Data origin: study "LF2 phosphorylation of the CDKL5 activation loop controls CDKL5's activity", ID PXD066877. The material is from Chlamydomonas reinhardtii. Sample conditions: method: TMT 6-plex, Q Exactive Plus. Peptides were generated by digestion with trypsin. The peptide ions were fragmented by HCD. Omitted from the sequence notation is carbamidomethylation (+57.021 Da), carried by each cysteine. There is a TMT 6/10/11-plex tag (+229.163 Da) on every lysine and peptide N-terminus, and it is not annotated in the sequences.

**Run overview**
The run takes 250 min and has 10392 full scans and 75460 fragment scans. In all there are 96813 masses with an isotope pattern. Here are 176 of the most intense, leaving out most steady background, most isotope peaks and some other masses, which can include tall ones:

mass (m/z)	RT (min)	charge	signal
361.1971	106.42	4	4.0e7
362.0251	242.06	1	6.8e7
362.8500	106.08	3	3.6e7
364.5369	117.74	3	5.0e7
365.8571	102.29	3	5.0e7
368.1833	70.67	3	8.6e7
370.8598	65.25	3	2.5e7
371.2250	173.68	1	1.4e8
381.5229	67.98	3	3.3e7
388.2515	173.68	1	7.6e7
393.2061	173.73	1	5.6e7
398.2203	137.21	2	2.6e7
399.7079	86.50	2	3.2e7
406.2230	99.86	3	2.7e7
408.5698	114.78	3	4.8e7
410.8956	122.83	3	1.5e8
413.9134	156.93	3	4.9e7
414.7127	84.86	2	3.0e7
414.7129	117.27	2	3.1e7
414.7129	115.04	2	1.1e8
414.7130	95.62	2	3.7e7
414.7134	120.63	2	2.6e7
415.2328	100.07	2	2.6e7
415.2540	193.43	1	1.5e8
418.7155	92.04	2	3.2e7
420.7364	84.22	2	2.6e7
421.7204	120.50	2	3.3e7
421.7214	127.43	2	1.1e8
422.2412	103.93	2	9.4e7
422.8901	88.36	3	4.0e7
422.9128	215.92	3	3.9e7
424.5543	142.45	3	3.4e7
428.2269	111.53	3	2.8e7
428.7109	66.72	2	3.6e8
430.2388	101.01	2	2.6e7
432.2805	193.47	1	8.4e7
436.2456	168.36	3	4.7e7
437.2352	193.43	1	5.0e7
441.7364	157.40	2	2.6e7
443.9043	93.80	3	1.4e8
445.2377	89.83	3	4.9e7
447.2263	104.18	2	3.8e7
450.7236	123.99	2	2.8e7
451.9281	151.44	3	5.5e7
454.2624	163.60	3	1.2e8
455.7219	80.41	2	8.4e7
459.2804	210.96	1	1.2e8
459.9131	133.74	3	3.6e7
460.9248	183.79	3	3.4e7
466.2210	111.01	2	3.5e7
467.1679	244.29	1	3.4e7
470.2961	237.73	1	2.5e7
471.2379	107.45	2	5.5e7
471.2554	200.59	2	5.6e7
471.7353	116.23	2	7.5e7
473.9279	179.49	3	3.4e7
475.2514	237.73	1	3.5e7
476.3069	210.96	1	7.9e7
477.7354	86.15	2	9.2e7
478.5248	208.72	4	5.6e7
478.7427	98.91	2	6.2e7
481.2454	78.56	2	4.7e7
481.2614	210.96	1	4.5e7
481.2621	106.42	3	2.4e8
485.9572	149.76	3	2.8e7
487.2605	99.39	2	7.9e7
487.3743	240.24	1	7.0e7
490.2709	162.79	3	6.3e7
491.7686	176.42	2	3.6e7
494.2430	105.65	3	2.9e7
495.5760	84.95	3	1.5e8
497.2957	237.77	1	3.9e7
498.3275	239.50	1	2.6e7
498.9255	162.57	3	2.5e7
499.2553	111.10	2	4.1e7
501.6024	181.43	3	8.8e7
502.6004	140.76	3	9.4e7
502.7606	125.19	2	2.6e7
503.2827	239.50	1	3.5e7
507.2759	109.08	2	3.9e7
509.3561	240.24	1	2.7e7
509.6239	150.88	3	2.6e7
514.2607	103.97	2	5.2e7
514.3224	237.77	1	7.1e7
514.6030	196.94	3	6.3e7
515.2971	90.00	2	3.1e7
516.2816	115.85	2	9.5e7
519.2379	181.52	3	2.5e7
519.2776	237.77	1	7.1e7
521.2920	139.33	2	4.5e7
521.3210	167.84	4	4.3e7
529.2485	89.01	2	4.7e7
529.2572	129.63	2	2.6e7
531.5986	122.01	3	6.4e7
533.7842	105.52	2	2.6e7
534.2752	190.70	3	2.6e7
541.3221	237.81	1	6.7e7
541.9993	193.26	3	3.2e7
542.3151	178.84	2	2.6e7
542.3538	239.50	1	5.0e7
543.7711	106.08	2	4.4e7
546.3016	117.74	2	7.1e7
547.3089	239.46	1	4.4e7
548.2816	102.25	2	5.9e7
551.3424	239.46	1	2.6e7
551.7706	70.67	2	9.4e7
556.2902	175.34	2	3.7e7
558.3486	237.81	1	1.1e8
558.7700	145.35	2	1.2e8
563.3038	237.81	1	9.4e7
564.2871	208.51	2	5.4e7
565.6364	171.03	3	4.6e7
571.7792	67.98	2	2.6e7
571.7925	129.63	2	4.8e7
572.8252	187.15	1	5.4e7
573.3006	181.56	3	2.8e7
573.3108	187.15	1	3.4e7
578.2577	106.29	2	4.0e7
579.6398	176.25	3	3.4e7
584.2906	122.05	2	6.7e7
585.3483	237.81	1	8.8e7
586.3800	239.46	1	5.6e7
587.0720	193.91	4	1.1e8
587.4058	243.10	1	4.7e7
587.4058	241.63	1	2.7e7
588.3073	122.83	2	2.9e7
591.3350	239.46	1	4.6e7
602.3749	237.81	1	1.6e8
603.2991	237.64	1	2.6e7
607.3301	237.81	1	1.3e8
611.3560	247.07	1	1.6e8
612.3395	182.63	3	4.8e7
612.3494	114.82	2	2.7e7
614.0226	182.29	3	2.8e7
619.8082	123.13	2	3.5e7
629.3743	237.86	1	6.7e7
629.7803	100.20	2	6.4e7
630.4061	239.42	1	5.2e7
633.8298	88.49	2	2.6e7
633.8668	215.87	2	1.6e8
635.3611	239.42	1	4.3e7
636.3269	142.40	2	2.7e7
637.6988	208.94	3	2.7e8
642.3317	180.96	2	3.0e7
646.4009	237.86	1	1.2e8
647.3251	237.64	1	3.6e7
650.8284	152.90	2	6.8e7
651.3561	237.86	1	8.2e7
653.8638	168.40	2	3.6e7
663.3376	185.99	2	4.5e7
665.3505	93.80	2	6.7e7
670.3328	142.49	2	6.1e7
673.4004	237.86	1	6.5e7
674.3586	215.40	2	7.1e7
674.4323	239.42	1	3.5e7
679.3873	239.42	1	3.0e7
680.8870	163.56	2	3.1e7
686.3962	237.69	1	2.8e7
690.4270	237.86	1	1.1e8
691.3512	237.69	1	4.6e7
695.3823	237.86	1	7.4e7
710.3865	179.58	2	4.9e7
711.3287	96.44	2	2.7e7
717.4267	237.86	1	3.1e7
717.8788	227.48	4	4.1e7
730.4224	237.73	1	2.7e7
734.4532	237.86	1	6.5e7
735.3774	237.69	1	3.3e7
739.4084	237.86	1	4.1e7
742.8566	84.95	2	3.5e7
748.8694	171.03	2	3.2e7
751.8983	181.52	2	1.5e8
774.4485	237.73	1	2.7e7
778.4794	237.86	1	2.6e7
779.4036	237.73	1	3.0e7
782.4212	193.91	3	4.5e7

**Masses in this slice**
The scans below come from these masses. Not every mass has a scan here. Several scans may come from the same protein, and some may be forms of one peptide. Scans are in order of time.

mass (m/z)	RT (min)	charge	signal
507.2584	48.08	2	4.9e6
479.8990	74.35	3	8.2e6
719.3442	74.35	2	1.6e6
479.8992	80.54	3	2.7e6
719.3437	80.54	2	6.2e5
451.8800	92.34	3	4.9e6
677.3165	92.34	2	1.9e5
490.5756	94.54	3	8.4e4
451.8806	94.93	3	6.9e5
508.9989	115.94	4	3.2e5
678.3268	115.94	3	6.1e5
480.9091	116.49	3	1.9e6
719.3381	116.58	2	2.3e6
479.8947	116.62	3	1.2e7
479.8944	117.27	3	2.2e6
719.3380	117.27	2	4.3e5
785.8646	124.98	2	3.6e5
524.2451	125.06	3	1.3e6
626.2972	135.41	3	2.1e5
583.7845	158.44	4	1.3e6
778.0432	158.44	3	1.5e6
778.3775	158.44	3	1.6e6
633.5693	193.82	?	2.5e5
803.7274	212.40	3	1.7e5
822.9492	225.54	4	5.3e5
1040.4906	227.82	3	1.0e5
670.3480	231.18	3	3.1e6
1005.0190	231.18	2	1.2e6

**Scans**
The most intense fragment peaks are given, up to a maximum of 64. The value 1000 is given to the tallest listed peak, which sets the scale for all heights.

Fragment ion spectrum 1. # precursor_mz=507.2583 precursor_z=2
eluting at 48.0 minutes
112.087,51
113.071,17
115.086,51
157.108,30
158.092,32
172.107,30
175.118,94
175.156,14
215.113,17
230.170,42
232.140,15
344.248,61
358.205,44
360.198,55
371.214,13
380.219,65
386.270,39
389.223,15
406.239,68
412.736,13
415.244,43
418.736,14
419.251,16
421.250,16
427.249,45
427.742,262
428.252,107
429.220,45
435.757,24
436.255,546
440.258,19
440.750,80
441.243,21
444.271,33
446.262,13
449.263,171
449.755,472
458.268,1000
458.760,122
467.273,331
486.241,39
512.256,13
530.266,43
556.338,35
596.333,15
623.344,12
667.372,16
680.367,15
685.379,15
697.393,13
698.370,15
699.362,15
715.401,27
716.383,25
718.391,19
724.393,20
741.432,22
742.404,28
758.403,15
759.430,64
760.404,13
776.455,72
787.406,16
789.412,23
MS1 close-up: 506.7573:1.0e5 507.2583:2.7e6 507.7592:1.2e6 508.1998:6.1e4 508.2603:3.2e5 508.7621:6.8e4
Fragment matches:
mz,ion
175.118,y1
232.140,y2
360.198,y4
386.270,b1
157.108,y1-H2O
158.092,y1-NH3
215.113,y2-NH3
429.220,y5-H2O
530.266,y6-H3PO4
556.338,b3-H3PO4
741.432,b6-H3PO4
371.214,b6-H3PO4 2+
458.268,parent-H3PO4 2+
112.087,immonium R-NH3
230.170,intact tag
Call: RT[+79.9663]SGAGR
Confidence: about even, 55%
Next best: RTS[+79.9663]GAGR (about even, 40%)

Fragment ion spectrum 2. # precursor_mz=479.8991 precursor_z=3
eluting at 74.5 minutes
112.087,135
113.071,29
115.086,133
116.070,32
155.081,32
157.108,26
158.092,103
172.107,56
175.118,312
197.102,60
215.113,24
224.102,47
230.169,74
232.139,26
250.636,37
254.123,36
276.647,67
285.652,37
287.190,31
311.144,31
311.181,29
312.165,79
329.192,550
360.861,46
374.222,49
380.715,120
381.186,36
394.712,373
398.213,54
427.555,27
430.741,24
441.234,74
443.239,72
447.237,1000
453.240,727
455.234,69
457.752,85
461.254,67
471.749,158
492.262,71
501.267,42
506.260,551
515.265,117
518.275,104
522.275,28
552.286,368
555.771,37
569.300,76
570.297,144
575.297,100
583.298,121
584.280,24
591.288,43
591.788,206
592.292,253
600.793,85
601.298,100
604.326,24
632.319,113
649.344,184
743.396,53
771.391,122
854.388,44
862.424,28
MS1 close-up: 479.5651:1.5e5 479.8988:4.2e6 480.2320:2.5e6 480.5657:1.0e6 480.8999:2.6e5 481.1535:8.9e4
Fragment matches:
mz,ion
175.118,y1
232.139,y2
329.192,y3
287.190,b1
374.222,b2
461.254,b3
518.275,b4
575.297,b5
632.319,b6
394.712,b7 2+
443.239,b8 2+
471.749,b9 2+
157.108,y1-H2O
158.092,y1-NH3
215.113,y2-NH3
311.181,y3-H2O
312.165,y3-NH3
398.213,y4-H3PO4
455.234,y5-H3PO4
552.286,y6-H3PO4
276.647,y6-H3PO4 2+
771.391,b7-NH3
506.260,b10-H3PO4 2+
583.298,b12-H3PO4 2+
604.326,a6
447.237,parent-H3PO4 3+
155.081,internal PG
112.087,immonium R-NH3
230.169,intact tag
Call: GSSGGGRPGS[+79.9663]PGR
Confidence: almost certain, 99%

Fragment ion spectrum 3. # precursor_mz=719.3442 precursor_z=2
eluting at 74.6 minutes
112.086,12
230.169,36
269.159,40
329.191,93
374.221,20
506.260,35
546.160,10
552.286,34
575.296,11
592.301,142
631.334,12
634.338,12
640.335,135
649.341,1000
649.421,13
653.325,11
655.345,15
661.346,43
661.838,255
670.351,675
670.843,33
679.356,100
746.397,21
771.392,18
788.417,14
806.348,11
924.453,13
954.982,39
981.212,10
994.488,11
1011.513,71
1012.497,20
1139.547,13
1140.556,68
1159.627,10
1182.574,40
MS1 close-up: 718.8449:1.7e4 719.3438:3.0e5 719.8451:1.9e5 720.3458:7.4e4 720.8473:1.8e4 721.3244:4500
The same neutral mass as scan 2, at another charge and at about the same time. Shared peaks include scan 2's b2, b5 and y3.
Fragment matches:
mz,ion
329.191,y3
374.221,b2
575.296,b5
788.417,b7
552.286,y6-H3PO4
771.392,b7-NH3
1011.513,b10-H3PO4
506.260,b10-H3PO4 2+
670.351,parent-H3PO4 2+
112.086,immonium R-NH3
230.169,intact tag
Call: GSSGGGRPGS[+79.9663]PGR
Confidence: highly likely, 90%

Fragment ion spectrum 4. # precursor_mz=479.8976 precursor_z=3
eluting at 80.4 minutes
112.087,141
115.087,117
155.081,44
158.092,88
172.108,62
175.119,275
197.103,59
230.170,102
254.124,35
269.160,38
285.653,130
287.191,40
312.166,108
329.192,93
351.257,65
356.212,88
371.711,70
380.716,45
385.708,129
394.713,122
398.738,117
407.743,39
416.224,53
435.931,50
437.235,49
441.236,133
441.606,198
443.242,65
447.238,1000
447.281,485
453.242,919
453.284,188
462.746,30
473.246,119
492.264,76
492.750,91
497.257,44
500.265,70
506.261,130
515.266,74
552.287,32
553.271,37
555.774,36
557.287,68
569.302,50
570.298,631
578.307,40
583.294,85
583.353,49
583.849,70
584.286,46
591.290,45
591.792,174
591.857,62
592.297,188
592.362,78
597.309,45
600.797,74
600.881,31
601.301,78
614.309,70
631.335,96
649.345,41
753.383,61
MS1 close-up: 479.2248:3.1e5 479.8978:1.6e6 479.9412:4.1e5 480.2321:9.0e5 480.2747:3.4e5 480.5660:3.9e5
The same precursor as scan 2, but 6 min later. A modification may sit on another residue here, which would move the fragments between the two sites. Shared peaks include that scan's b1, y1 and y3.
Fragment matches:
mz,ion
175.119,y1
329.192,y3
416.224,y4
473.246,y5
570.298,y6
285.653,y6 2+
492.750,y11 2+
287.191,b1
158.092,y1-NH3
312.166,y3-NH3
552.287,y6-H2O
553.271,y6-NH3
356.212,b2-H3PO4
443.242,b3-H3PO4
500.265,b4-H3PO4
557.287,b5-H3PO4
614.309,b6-H3PO4
385.708,b7-H3PO4 2+
462.746,b9-H3PO4 2+
506.261,b10-H3PO4 2+
583.294,b12-H3PO4 2+
447.238,parent-H3PO4 3+
155.081,internal PG
112.087,immonium R-NH3
230.170,intact tag
Call: GS[+79.9663]SGGGRPGSPGR
Confidence: highly likely, 95%

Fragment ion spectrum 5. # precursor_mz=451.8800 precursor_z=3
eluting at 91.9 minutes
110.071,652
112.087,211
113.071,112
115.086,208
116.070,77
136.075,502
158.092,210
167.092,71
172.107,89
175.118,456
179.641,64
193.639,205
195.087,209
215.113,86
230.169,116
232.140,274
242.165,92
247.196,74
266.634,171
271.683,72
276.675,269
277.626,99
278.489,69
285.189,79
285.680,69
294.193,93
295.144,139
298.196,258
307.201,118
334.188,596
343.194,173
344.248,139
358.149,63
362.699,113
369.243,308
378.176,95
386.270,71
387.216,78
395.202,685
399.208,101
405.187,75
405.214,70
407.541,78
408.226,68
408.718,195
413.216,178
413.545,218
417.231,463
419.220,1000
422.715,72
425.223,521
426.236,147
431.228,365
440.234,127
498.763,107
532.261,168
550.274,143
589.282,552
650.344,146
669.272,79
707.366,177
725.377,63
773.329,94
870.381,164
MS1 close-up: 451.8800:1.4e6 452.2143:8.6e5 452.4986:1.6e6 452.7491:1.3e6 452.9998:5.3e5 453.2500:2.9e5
Fragment matches:
mz,ion
175.118,y1
232.140,y2
395.202,y3
532.261,y4
266.634,y4 2+
589.282,y5
295.144,y5 2+
386.270,b1
193.639,b1 2+
242.165,b2 2+
158.092,y1-NH3
215.113,y2-NH3
378.176,y3-NH3
773.329,y7-H3PO4
870.381,y8-H3PO4
276.675,b3-H3PO4 2+
334.188,b4-H3PO4 2+
362.699,b5-H3PO4 2+
431.228,b6-H3PO4 2+
419.220,parent-H3PO4 3+
167.092,internal GH-CO
195.087,internal GH
358.149,internal GHY
110.071,immonium H
112.087,immonium R-NH3
136.075,immonium Y
230.169,intact tag
Call: RPS[+79.9663]DGHYGR
Confidence: almost certain, 99%

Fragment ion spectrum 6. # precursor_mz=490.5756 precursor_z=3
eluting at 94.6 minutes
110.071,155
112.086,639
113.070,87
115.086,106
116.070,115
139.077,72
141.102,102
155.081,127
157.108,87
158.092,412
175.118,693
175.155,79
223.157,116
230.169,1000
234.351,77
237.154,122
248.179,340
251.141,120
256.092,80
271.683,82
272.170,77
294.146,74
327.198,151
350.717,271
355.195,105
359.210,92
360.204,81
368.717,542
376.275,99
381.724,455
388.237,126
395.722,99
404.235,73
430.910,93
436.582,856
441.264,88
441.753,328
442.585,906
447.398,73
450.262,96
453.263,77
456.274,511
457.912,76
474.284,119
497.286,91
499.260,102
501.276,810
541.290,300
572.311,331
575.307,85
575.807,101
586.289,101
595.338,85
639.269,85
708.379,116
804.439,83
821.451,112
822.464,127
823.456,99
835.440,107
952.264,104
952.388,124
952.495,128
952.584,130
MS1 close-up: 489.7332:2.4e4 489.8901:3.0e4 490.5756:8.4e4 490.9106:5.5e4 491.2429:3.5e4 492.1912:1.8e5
Fragment matches:
mz,ion
175.118,y1
501.276,y5
251.141,y5 2+
572.311,y6
237.154,b2 2+
157.108,y1-H2O
158.092,y1-NH3
456.274,b2-NH3
457.912,parent-H3PO4 3+
112.086,immonium R-NH3
230.169,intact tag
Call: SRPM[+15.9949]T[+79.9663]APATGR
Confidence: highly likely, 90%

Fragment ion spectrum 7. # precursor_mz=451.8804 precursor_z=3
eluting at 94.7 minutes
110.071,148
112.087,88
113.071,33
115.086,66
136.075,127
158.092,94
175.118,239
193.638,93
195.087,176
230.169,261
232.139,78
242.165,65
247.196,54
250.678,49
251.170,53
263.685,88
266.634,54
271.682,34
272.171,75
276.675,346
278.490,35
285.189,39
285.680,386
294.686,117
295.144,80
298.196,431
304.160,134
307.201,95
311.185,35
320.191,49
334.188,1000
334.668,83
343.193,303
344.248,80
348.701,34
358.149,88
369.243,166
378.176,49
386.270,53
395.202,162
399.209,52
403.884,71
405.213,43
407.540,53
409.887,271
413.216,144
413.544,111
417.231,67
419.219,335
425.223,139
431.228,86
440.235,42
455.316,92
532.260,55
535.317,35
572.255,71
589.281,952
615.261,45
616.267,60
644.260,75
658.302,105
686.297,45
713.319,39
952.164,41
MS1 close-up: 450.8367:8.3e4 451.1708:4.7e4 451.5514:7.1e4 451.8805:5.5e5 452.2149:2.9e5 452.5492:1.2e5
Same precursor as scan 5, but 3 min later. The peaks in common include that scan's b2 2+, y1, y2, y3, y4, y4 2+, y5 and y5 2+.
Fragment matches:
mz,ion
175.118,y1
232.139,y2
395.202,y3
532.260,y4
266.634,y4 2+
589.281,y5
295.144,y5 2+
386.270,b1
193.638,b1 2+
242.165,b2 2+
158.092,y1-NH3
378.176,y3-NH3
572.255,y5-NH3
686.297,y6-H2O
276.675,b3-H3PO4 2+
334.188,b4-H3PO4 2+
431.228,b6-H3PO4 2+
419.219,parent-H3PO4 3+
195.087,internal GH
358.149,internal GHY
110.071,immonium H
112.087,immonium R-NH3
136.075,immonium Y
230.169,intact tag
Call: RPS[+79.9663]DGHYGR
Confidence: almost certain, 99%

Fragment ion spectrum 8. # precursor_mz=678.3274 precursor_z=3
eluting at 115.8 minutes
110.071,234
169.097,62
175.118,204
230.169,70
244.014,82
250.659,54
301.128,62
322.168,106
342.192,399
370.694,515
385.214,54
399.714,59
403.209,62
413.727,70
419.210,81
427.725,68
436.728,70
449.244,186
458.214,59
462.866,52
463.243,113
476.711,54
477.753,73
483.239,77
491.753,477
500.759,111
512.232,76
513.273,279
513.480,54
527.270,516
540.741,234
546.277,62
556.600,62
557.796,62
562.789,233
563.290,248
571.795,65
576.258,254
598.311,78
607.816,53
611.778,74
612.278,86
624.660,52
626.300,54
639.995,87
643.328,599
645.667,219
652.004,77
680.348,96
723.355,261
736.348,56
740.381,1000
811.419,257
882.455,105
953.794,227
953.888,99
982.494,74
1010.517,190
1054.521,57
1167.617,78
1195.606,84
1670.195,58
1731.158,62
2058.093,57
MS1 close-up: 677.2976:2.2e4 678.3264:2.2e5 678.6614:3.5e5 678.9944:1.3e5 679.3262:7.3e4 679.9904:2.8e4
Fragment matches:
mz,ion
175.118,y1
546.277,y4
643.328,y5
322.168,y5 2+
740.381,y6
370.694,y6 2+
811.419,y7
882.455,y8
1010.517,y10
250.659,b2 2+
476.711,b7 2+
512.232,b8 2+
540.741,b9 2+
576.258,b10 2+
611.778,b11 2+
458.214,y3-NH3
626.300,y5-NH3
723.355,y6-NH3
342.192,b4-H3PO4 2+
427.725,b7-H3PO4 2+
463.243,b8-H3PO4 2+
982.494,b9-H3PO4
491.753,b9-H3PO4 2+
527.270,b10-H3PO4 2+
562.789,b11-H3PO4 2+
645.667,parent-H3PO4 3+
169.097,internal AP
301.128,internal HY
403.209,internal PPAH
110.071,immonium H
230.169,intact tag
563.290,b11-H3PO4 2+ M+1
612.278,b11 2+ M+1
Call: RNNS[+79.9663]GGGAGAAAPPAHYR
Confidence: almost certain, 99%

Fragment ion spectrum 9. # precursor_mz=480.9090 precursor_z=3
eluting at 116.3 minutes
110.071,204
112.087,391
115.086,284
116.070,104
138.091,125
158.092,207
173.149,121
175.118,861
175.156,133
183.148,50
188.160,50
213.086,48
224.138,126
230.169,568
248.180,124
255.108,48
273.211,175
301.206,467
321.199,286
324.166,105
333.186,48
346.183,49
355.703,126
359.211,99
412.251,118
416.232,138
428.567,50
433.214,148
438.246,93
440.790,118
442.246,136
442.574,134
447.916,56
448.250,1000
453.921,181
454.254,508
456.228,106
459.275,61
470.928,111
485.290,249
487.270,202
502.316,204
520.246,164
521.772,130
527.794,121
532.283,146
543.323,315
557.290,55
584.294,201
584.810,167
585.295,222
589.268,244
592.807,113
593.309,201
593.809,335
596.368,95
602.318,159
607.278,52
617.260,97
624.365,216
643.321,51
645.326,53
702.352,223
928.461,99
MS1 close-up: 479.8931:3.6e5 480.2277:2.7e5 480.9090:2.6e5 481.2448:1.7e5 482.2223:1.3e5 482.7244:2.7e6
Fragment matches:
mz,ion
175.118,y1
346.183,y3
433.214,y4
520.246,y5
301.206,b1
485.290,b3
321.199,b4 2+
158.092,y1-NH3
589.268,y6-H3PO4
702.352,y7-H3PO4
521.772,y10-H3PO4 2+
624.365,b4-NH3
412.251,b6-H3PO4 2+
527.794,b9-H3PO4 2+
584.810,b10-H3PO4 2+
273.211,a1
448.250,parent-H3PO4 3+
112.087,immonium R-NH3
230.169,intact tag
Call: APSRLS[+79.9663]SSGNR
Confidence: highly likely, 90%

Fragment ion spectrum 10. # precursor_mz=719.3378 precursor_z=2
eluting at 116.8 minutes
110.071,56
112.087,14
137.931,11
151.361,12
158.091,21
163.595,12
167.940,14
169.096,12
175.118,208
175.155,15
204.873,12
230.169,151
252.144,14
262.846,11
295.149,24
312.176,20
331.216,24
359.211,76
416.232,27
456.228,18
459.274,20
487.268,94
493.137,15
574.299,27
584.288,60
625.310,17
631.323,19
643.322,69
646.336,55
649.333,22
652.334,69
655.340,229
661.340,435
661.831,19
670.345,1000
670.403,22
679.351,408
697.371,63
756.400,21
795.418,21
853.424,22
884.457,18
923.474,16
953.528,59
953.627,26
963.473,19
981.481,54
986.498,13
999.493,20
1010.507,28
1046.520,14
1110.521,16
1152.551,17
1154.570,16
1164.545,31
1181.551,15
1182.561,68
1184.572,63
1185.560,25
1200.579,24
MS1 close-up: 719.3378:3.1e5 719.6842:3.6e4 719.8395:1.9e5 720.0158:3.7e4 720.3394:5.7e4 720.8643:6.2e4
Fragment matches:
mz,ion
175.118,y1
312.176,y2
456.228,y4
584.288,y6
697.371,y7
359.211,b1
416.232,b2
487.268,b3
574.299,b4
158.091,y1-NH3
295.149,y2-NH3
853.424,y9-H3PO4
981.481,y11-H3PO4
643.322,b5-H3PO4
756.400,b6-H3PO4
884.457,b8-H3PO4
331.216,a1
459.274,a3
670.345,parent-H3PO4 2+
110.071,immonium H
112.087,immonium R-NH3
230.169,intact tag
Call: EGASS[+79.9663]IGAGSHR
Confidence: highly likely, 95%

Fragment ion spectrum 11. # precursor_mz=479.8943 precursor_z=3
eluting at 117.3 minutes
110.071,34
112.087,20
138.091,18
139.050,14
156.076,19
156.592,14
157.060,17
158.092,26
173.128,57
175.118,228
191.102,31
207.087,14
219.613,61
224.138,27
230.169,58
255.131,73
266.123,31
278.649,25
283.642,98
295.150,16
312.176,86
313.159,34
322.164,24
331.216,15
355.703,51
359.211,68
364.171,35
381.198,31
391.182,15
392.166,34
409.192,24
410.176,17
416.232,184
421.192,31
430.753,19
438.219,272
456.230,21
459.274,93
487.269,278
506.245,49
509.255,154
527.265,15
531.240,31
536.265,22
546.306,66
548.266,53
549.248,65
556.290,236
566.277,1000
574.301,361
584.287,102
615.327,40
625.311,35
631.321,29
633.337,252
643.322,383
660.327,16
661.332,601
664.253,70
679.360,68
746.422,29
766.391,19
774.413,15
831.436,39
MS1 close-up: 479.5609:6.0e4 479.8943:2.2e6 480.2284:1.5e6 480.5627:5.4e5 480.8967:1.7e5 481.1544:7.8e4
The same neutral mass as scan 10, in a different charge state and at about the same time. A modification may sit on another residue here, which would move the fragments between the two sites. Shared peaks include scan 10's b1, b2, b3, b4, y1 and y2.
Fragment matches:
mz,ion
175.118,y1
312.176,y2
156.592,y2 2+
664.253,y6
359.211,b1
416.232,b2
487.269,b3
574.301,b4
661.332,b5
774.413,b6
831.436,b7
158.092,y1-NH3
295.150,y2-NH3
381.198,y3-H3PO4
191.102,y3-H3PO4 2+
438.219,y4-H3PO4
219.613,y4-H3PO4 2+
509.255,y5-H3PO4
255.131,y5-H3PO4 2+
566.277,y6-H3PO4
283.642,y6-H3PO4 2+
679.360,y7-H3PO4
766.391,y8-H3PO4
556.290,b4-H2O
643.322,b5-H2O
331.216,a1
459.274,a3
546.306,a4
633.337,a5
746.422,a6
110.071,immonium H
112.087,immonium R-NH3
230.169,intact tag
Call: EGASSIGAGS[+79.9663]HR
Confidence: almost certain, 99%

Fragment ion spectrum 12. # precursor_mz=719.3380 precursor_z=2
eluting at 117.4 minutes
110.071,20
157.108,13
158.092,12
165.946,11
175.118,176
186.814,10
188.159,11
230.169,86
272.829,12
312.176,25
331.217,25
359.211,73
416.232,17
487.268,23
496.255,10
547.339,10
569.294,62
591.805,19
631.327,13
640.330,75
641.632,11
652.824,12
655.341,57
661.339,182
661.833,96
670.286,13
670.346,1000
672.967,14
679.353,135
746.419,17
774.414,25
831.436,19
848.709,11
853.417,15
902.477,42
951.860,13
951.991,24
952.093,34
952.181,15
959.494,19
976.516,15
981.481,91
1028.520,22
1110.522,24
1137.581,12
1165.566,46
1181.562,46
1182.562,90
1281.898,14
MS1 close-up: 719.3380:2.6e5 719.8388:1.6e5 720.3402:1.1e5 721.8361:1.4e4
The same neutral mass as scan 11, at another charge and at about the same time. The peaks in common include that scan's b1, b2, b3, b6, b7, y1 and y2.
Fragment matches:
mz,ion
175.118,y1
312.176,y2
359.211,b1
416.232,b2
487.268,b3
774.414,b6
831.436,b7
902.477,b8
959.494,b9
157.108,y1-H2O
158.092,y1-NH3
679.353,y7-H3PO4
853.417,y9-H3PO4
981.481,y11-H3PO4
1028.520,b10-H3PO4
1165.566,b11-H3PO4
331.217,a1
746.419,a6
670.346,parent-H3PO4 2+
110.071,immonium H
230.169,intact tag
Call: EGASSIGAGS[+79.9663]HR
Confidence: almost certain, 99%

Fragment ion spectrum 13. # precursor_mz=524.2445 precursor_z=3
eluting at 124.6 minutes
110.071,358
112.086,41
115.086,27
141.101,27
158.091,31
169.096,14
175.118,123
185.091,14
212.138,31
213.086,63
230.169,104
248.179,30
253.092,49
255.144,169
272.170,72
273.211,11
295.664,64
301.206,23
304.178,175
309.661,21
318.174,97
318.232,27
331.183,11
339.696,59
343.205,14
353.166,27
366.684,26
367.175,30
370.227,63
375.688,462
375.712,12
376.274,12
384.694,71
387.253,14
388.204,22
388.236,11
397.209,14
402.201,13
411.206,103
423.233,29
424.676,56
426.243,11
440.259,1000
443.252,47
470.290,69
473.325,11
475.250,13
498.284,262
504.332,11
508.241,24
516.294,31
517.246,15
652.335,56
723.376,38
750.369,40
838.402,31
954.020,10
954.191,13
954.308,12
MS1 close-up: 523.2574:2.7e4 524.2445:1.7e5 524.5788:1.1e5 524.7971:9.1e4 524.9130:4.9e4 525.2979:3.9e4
Fragment matches:
mz,ion
175.118,y1
272.170,y2
343.205,y3
440.259,y4
652.335,y6
723.376,y7
838.402,y8
301.206,b1
424.676,b5 2+
158.091,y1-NH3
255.144,y2-NH3
423.233,y4-NH3
370.227,b2-H3PO4
498.284,b3-H3PO4
318.174,b4-H3PO4 2+
750.369,b5-H3PO4
375.688,b5-H3PO4 2+
411.206,b6-H3PO4 2+
517.246,b8-H3PO4 2+
273.211,a1
141.101,internal AP-CO
169.096,internal AP
185.091,internal PD-CO
213.086,internal PD
253.092,internal HD
110.071,immonium H
112.086,immonium R-NH3
230.169,intact tag
Call: AS[+79.9663]QHDAPDPAPR
Confidence: almost certain, 99%

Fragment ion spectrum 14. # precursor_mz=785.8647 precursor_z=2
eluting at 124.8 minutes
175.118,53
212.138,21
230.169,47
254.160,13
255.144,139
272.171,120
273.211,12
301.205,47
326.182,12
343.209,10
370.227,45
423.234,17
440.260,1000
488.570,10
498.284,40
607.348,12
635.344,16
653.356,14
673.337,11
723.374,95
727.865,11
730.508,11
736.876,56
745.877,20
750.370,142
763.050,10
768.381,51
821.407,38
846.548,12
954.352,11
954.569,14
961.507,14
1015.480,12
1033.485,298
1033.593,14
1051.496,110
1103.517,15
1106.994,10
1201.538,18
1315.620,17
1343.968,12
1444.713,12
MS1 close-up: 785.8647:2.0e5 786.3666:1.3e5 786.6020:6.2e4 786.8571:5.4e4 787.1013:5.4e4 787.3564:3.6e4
The same neutral mass as scan 13, in a different charge state and at about the same time. Shared peaks include that scan's b1, y1, y2, y3, y4 and y7.
Fragment matches:
mz,ion
175.118,y1
272.171,y2
343.209,y3
440.260,y4
723.374,y7
1103.517,y10
301.205,b1
254.160,y2-H2O
255.144,y2-NH3
326.182,y3-NH3
423.234,y4-NH3
370.227,b2-H3PO4
498.284,b3-H3PO4
635.344,b4-H3PO4
750.370,b5-H3PO4
821.407,b6-H3PO4
1033.485,b8-H3PO4
273.211,a1
736.876,parent-H3PO4 2+
230.169,intact tag
Call: AS[+79.9663]QHDAPDPAPR
Confidence: almost certain, 99%

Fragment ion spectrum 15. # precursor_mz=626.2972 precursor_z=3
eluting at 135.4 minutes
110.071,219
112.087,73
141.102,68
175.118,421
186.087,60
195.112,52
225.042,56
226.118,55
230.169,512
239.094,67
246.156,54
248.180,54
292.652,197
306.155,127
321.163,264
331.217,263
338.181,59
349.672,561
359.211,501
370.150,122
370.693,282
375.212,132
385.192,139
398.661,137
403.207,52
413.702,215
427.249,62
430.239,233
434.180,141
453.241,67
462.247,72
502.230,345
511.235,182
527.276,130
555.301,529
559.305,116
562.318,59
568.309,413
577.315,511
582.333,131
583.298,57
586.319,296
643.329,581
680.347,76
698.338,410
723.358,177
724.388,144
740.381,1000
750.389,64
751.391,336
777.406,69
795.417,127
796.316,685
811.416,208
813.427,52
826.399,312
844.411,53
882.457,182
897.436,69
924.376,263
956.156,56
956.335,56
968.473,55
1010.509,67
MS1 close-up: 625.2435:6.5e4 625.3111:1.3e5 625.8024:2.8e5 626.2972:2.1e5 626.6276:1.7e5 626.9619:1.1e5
Against scan 8, the neutral mass is about 156.09 Da lighter. Recurring here: scan 8's y1, y5, y6, y6 2+, y7, y8 and y10.
Fragment matches:
mz,ion
175.118,y1
338.181,y2
643.329,y5
740.381,y6
370.693,y6 2+
811.416,y7
882.457,y8
1010.509,y10
796.316,b6
924.376,b8
723.358,y6-NH3
527.276,b3-H3PO4
698.338,b6-H3PO4
826.399,b8-H3PO4
897.436,b9-H3PO4
968.473,b10-H3PO4
186.087,internal GGA
306.155,internal PAH
403.207,internal PPAH
110.071,immonium H
112.087,immonium R-NH3
230.169,intact tag
Call: NNS[+79.9663]GGGAGAAAPPAHYR
Confidence: highly likely, 90%

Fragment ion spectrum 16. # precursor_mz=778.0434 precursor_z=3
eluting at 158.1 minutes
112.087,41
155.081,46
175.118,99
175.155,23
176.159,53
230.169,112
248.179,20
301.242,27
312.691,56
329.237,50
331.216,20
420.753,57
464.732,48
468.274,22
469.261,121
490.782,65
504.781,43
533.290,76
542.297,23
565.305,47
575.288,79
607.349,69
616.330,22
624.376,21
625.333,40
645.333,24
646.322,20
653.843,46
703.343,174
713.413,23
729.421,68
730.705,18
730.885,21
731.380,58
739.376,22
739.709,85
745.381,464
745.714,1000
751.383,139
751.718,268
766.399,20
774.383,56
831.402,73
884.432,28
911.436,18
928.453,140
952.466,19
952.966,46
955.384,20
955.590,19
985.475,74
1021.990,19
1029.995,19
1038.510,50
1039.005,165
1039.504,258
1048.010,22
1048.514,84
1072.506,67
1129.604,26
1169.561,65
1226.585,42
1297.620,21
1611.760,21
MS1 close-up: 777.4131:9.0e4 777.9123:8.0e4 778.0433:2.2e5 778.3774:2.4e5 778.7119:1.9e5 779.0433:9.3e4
Fragment matches:
mz,ion
175.118,y1
575.288,y7
646.322,y8
703.343,y9
774.383,y10
831.402,y11
928.453,y12
464.732,y12 2+
985.475,y13
1072.506,y14
1169.561,y15
1226.585,y16
1297.620,y17
331.216,b1
468.274,b2
624.376,b3
312.691,b3 2+
911.436,y12-NH3
952.466,y22-H3PO4 2+
607.349,b3-NH3
469.261,b6-H3PO4 2+
504.781,b7-H3PO4 2+
533.290,b8-H3PO4 2+
625.333,b10-H3PO4 2+
653.843,b11-H3PO4 2+
730.885,b13-H3PO4 2+
1611.760,b14-H2O
766.399,b14-H3PO4 2+
745.381,parent-H3PO4 3+
155.081,internal GP
112.087,immonium R-NH3
230.169,intact tag
745.714,parent-H3PO4 3+ M+1
Call: THRPFS[+79.9663]AGPSGPGAGAGGAGGTR
Confidence: almost certain, 99%

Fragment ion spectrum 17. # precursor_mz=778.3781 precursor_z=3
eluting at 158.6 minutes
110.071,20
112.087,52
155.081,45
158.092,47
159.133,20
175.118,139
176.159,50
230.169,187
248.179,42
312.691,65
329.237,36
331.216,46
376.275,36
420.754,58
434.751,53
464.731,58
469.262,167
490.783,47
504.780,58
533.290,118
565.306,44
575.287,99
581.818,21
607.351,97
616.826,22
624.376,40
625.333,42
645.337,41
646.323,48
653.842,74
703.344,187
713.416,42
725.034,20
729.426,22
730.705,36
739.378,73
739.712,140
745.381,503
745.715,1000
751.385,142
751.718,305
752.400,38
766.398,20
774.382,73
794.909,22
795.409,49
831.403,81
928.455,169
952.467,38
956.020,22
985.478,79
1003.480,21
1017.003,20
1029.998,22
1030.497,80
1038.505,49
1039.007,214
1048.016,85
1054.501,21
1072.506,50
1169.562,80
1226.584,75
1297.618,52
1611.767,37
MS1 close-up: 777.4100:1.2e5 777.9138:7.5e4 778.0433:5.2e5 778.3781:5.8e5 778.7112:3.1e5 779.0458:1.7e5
Fragment matches:
mz,ion
175.118,y1
575.287,y7
646.323,y8
703.344,y9
774.382,y10
831.403,y11
928.455,y12
464.731,y12 2+
985.478,y13
1072.506,y14
1169.562,y15
1226.584,y16
1297.618,y17
331.216,b1
624.376,b3
312.691,b3 2+
434.751,b5 2+
158.092,y1-NH3
1054.501,y14-H2O
952.467,y22-H3PO4 2+
607.351,b3-NH3
469.262,b6-H3PO4 2+
504.780,b7-H3PO4 2+
533.290,b8-H3PO4 2+
581.818,b9-H3PO4 2+
625.333,b10-H3PO4 2+
653.842,b11-H3PO4 2+
1611.767,b14-H2O
766.398,b14-H3PO4 2+
794.909,b15-H3PO4 2+
745.381,parent-H3PO4 3+
155.081,internal GP
110.071,immonium H
112.087,immonium R-NH3
230.169,intact tag
745.715,parent-H3PO4 3+ M+1
795.409,b15-H3PO4 2+ M+1
Call: THRPFS[+79.9663]AGPSGPGAGAGGAGGTR as its M+1 isotope
Confidence: almost certain, 99%

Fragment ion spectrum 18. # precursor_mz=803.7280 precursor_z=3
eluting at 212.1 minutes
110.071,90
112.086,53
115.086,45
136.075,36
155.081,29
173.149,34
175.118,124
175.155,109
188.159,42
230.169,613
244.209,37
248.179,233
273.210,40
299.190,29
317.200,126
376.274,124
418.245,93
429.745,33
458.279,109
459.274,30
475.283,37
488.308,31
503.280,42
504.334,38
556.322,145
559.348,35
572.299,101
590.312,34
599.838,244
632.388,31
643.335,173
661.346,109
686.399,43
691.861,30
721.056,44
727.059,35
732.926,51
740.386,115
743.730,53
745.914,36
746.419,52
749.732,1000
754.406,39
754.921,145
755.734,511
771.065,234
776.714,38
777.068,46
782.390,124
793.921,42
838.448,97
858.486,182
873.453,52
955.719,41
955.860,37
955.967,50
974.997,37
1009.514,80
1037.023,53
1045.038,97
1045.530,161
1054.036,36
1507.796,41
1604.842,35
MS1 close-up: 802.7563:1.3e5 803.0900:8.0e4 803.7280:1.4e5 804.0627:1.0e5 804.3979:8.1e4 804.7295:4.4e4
Fragment matches:
mz,ion
376.274,y1
504.334,y2
632.388,y3
858.486,y5
429.745,y5 2+
556.322,y7 2+
317.200,b1
503.280,b2
590.312,b3
661.346,b4
572.299,b3-H2O
643.335,b4-H2O
740.386,b5-H2O
475.283,a2
771.065,parent-H3PO4 3+
782.390,parent-CH4SO 3+
112.086,immonium R-NH3
230.169,intact tag
Call: SWSAPPM[+15.9949]ES[+79.9663]PRPEQQK
Confidence: more likely than not, 75%
Next best: SWS[+79.9663]APPM[+15.9949]ESPRPEQQK (less likely, 25%)

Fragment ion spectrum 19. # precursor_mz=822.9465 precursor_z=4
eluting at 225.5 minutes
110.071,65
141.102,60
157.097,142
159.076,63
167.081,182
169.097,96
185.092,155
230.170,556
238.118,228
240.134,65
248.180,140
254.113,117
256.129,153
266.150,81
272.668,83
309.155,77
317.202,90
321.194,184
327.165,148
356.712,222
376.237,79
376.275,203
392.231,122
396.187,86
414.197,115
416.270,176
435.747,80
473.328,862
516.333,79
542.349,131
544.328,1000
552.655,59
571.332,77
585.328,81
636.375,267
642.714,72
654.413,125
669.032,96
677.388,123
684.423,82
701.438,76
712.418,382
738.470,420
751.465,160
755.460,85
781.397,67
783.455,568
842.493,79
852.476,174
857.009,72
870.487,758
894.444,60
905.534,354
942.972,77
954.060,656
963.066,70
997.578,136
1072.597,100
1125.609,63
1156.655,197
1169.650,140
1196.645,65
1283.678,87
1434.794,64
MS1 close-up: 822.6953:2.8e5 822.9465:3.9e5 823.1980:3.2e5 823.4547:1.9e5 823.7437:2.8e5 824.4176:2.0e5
Fragment matches: no assignments
Call: unidentified

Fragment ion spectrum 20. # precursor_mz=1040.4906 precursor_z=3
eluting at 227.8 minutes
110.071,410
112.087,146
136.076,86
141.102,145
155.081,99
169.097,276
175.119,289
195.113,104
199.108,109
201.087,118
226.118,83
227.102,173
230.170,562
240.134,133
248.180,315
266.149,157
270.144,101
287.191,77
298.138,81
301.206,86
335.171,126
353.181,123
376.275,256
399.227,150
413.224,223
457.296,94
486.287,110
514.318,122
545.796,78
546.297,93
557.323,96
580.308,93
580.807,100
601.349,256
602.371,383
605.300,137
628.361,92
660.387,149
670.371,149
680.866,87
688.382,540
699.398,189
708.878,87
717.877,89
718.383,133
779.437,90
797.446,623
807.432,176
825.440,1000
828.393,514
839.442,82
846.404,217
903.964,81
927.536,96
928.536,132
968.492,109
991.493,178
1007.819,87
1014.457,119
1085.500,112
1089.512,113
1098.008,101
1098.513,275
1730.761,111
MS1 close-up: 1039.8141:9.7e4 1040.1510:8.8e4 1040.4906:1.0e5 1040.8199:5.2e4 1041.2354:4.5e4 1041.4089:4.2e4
Fragment matches:
mz,ion
175.119,y1
605.300,y7
287.191,b1
457.296,b3
514.318,b4
601.349,b5
688.382,b6
825.440,b7
413.224,b7 2+
545.796,b10 2+
717.877,b14 2+
828.393,y10-H3PO4
1014.457,y12-H3PO4
1085.500,y13-H3PO4
1098.008,y24-H3PO4 2+
670.371,b6-H2O
807.432,b7-H2O
580.308,b11-H2O 2+
708.878,b14-H2O 2+
660.387,a6
797.446,a7
266.149,internal PPA
353.181,internal PPAS
110.071,immonium H
112.087,immonium R-NH3
230.170,intact tag
546.297,b10 2+ M+1
580.807,b11-H2O 2+ M+1
718.383,b14 2+ M+1
1098.513,y24-H3PO4 2+ M+1
Call: GGLGSSHPPASLSGIEEEAGEPGS[+79.9663]GGTGASR as its M+2 isotope
Confidence: more likely than not, 80%
Next best: GGLGSSHPPAS[+79.9663]LSGIEEEAGEPGSGGTGASR as its M+2 isotope (less likely, 10%); none of these (less likely, 10%)

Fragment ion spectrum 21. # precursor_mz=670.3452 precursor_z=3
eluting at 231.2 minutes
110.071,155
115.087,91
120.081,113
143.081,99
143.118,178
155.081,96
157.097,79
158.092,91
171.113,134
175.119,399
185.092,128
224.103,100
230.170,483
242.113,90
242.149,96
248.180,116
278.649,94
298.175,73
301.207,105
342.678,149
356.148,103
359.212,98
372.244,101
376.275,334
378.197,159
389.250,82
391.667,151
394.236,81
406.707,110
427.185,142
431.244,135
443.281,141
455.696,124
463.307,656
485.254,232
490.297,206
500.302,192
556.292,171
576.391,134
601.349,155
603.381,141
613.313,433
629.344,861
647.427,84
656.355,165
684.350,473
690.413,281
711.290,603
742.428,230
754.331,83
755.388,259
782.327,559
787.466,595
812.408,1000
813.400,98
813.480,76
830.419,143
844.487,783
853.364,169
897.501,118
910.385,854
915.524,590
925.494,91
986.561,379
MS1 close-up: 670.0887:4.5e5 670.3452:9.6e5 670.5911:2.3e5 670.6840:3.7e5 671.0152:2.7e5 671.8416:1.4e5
Fragment matches:
mz,ion
175.119,y1
389.250,y3
490.297,y4
603.381,y5
690.413,y6
787.466,y7
394.236,y7 2+
844.487,y8
915.524,y9
986.561,y10
359.212,b1
711.290,b5
782.327,b6
853.364,b7
910.385,b8
158.092,y1-NH3
485.254,b3-H3PO4
556.292,b4-H3PO4
613.313,b5-H3PO4
684.350,b6-H3PO4
755.388,b7-H3PO4
812.408,b8-H3PO4
925.494,b9-H3PO4
754.331,a6
115.087,internal AA-CO
143.081,internal AA
143.118,internal GL-CO
155.081,internal GP
157.097,internal PS-CO
171.113,internal GL
185.092,internal PS
224.103,internal GPS-H2O
242.113,internal GPS
242.149,internal AGL
298.175,internal PSL
230.170,intact tag
Call: EGS[+79.9663]AGAAGLAAGPSLTTIR
Confidence: almost certain, 99%

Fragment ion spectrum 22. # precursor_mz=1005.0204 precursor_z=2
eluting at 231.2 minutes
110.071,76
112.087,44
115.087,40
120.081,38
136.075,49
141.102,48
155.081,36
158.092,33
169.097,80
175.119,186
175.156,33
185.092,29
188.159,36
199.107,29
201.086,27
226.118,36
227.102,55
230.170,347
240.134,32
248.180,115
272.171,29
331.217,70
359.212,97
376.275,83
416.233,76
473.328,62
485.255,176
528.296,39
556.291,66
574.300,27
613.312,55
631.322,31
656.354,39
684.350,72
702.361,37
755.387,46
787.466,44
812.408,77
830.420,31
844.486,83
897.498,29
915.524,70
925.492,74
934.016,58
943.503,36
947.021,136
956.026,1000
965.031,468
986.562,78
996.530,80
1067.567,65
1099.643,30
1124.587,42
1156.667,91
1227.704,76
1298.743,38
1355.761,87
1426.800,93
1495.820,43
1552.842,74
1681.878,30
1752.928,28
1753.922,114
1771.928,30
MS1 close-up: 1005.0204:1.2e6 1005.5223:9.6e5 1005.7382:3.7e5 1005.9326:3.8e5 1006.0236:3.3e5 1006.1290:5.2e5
Same neutral mass as scan 21, at another charge and at about the same time. The peaks in common include scan 21's b1, y1, y7, y8, y9 and y10.
Fragment matches:
mz,ion
175.119,y1
787.466,y7
844.486,y8
915.524,y9
986.562,y10
1099.643,y11
1156.667,y12
1227.704,y13
1298.743,y14
1355.761,y15
1426.800,y16
359.212,b1
416.233,b2
158.092,y1-NH3
1495.820,y17-H3PO4
1552.842,y18-H3PO4
485.255,b3-H3PO4
556.291,b4-H3PO4
613.312,b5-H3PO4
684.350,b6-H3PO4
755.387,b7-H3PO4
812.408,b8-H3PO4
925.492,b9-H3PO4
996.530,b10-H3PO4
1067.567,b11-H3PO4
1124.587,b12-H3PO4
331.217,a1
956.026,parent-H3PO4 2+
155.081,internal GP
185.092,internal PS
226.118,internal AGP
112.087,immonium R-NH3
230.170,intact tag
Call: EGS[+79.9663]AGAAGLAAGPSLTTIR
Confidence: almost certain, 99%

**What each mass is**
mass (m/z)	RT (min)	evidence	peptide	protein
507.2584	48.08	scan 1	RT[+79.9663]SGAGR (site uncertain)	Uncharacterized protein (A0A2K3E5B7)
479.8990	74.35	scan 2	GSSGGGRPGS[+79.9663]PGR	Uncharacterized protein (A0A2K3E5B7)
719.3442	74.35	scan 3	GSSGGGRPGS[+79.9663]PGR	Uncharacterized protein (A0A2K3E5B7)
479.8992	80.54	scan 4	GS[+79.9663]SGGGRPGSPGR	Uncharacterized protein (A0A2K3E5B7)
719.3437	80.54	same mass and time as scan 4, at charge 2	GS[+79.9663]SGGGRPGSPGR	Uncharacterized protein (A0A2K3E5B7)
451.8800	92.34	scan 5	RPS[+79.9663]DGHYGR	Uncharacterized protein (A0A2K3E5B7)
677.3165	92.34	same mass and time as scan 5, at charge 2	RPS[+79.9663]DGHYGR	Uncharacterized protein (A0A2K3E5B7)
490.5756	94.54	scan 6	SRPM[+15.9949]T[+79.9663]APATGR	Uncharacterized protein (A0A2K3E5B7)
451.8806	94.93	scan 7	RPS[+79.9663]DGHYGR	Uncharacterized protein (A0A2K3E5B7)
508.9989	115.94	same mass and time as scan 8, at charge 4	RNNS[+79.9663]GGGAGAAAPPAHYR	Uncharacterized protein (A0A2K3E5B7)
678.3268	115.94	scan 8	RNNS[+79.9663]GGGAGAAAPPAHYR	Uncharacterized protein (A0A2K3E5B7)
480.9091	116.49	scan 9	APSRLS[+79.9663]SSGNR	Uncharacterized protein (A0A2K3E5B7)
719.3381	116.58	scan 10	EGASS[+79.9663]IGAGSHR	Uncharacterized protein (A0A2K3E5B7)
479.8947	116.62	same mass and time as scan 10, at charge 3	EGASS[+79.9663]IGAGSHR	Uncharacterized protein (A0A2K3E5B7)
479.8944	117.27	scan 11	EGASSIGAGS[+79.9663]HR	Uncharacterized protein (A0A2K3E5B7)
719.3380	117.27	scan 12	EGASSIGAGS[+79.9663]HR	Uncharacterized protein (A0A2K3E5B7)
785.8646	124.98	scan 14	AS[+79.9663]QHDAPDPAPR	Uncharacterized protein (A0A2K3E5B7)
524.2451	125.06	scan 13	AS[+79.9663]QHDAPDPAPR	Uncharacterized protein (A0A2K3E5B7)
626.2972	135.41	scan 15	NNS[+79.9663]GGGAGAAAPPAHYR	Uncharacterized protein (A0A2K3E5B7)
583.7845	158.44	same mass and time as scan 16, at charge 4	THRPFS[+79.9663]AGPSGPGAGAGGAGGTR	Uncharacterized protein (A0A2K3E5B7)
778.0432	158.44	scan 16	THRPFS[+79.9663]AGPSGPGAGAGGAGGTR	Uncharacterized protein (A0A2K3E5B7)
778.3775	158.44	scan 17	THRPFS[+79.9663]AGPSGPGAGAGGAGGTR as its M+1 isotope	Uncharacterized protein (A0A2K3E5B7)
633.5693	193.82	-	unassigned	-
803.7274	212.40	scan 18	SWSAPPM[+15.9949]ES[+79.9663]PRPEQQK (site uncertain)	Uncharacterized protein (A0A2K3E5B7)
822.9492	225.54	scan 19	unassigned	-
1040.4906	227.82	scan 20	GGLGSSHPPASLSGIEEEAGEPGS[+79.9663]GGTGASR as its M+2 isotope (site uncertain)	Uncharacterized protein (A0A2K3E5B7)
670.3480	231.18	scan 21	EGS[+79.9663]AGAAGLAAGPSLTTIR	Uncharacterized protein (A0A2K3E5B7)
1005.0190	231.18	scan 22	EGS[+79.9663]AGAAGLAAGPSLTTIR	Uncharacterized protein (A0A2K3E5B7)

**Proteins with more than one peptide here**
- Scans 1, 2, 3, 4, 5, 6, 7, 8, 9, 10, 11, 12, 13, 14, 15, 16, 17, 18, 20, 21 and 22: 13 peptides of Uncharacterized protein (CHLRE_01g009850v5, A0A2K3E5B7). These scans cover residues 58-73, 83-94, 129-170, 178-184, 304-324, 568-599, 747-757, 1014-1036 and 1113-1130 of its 1216 residues.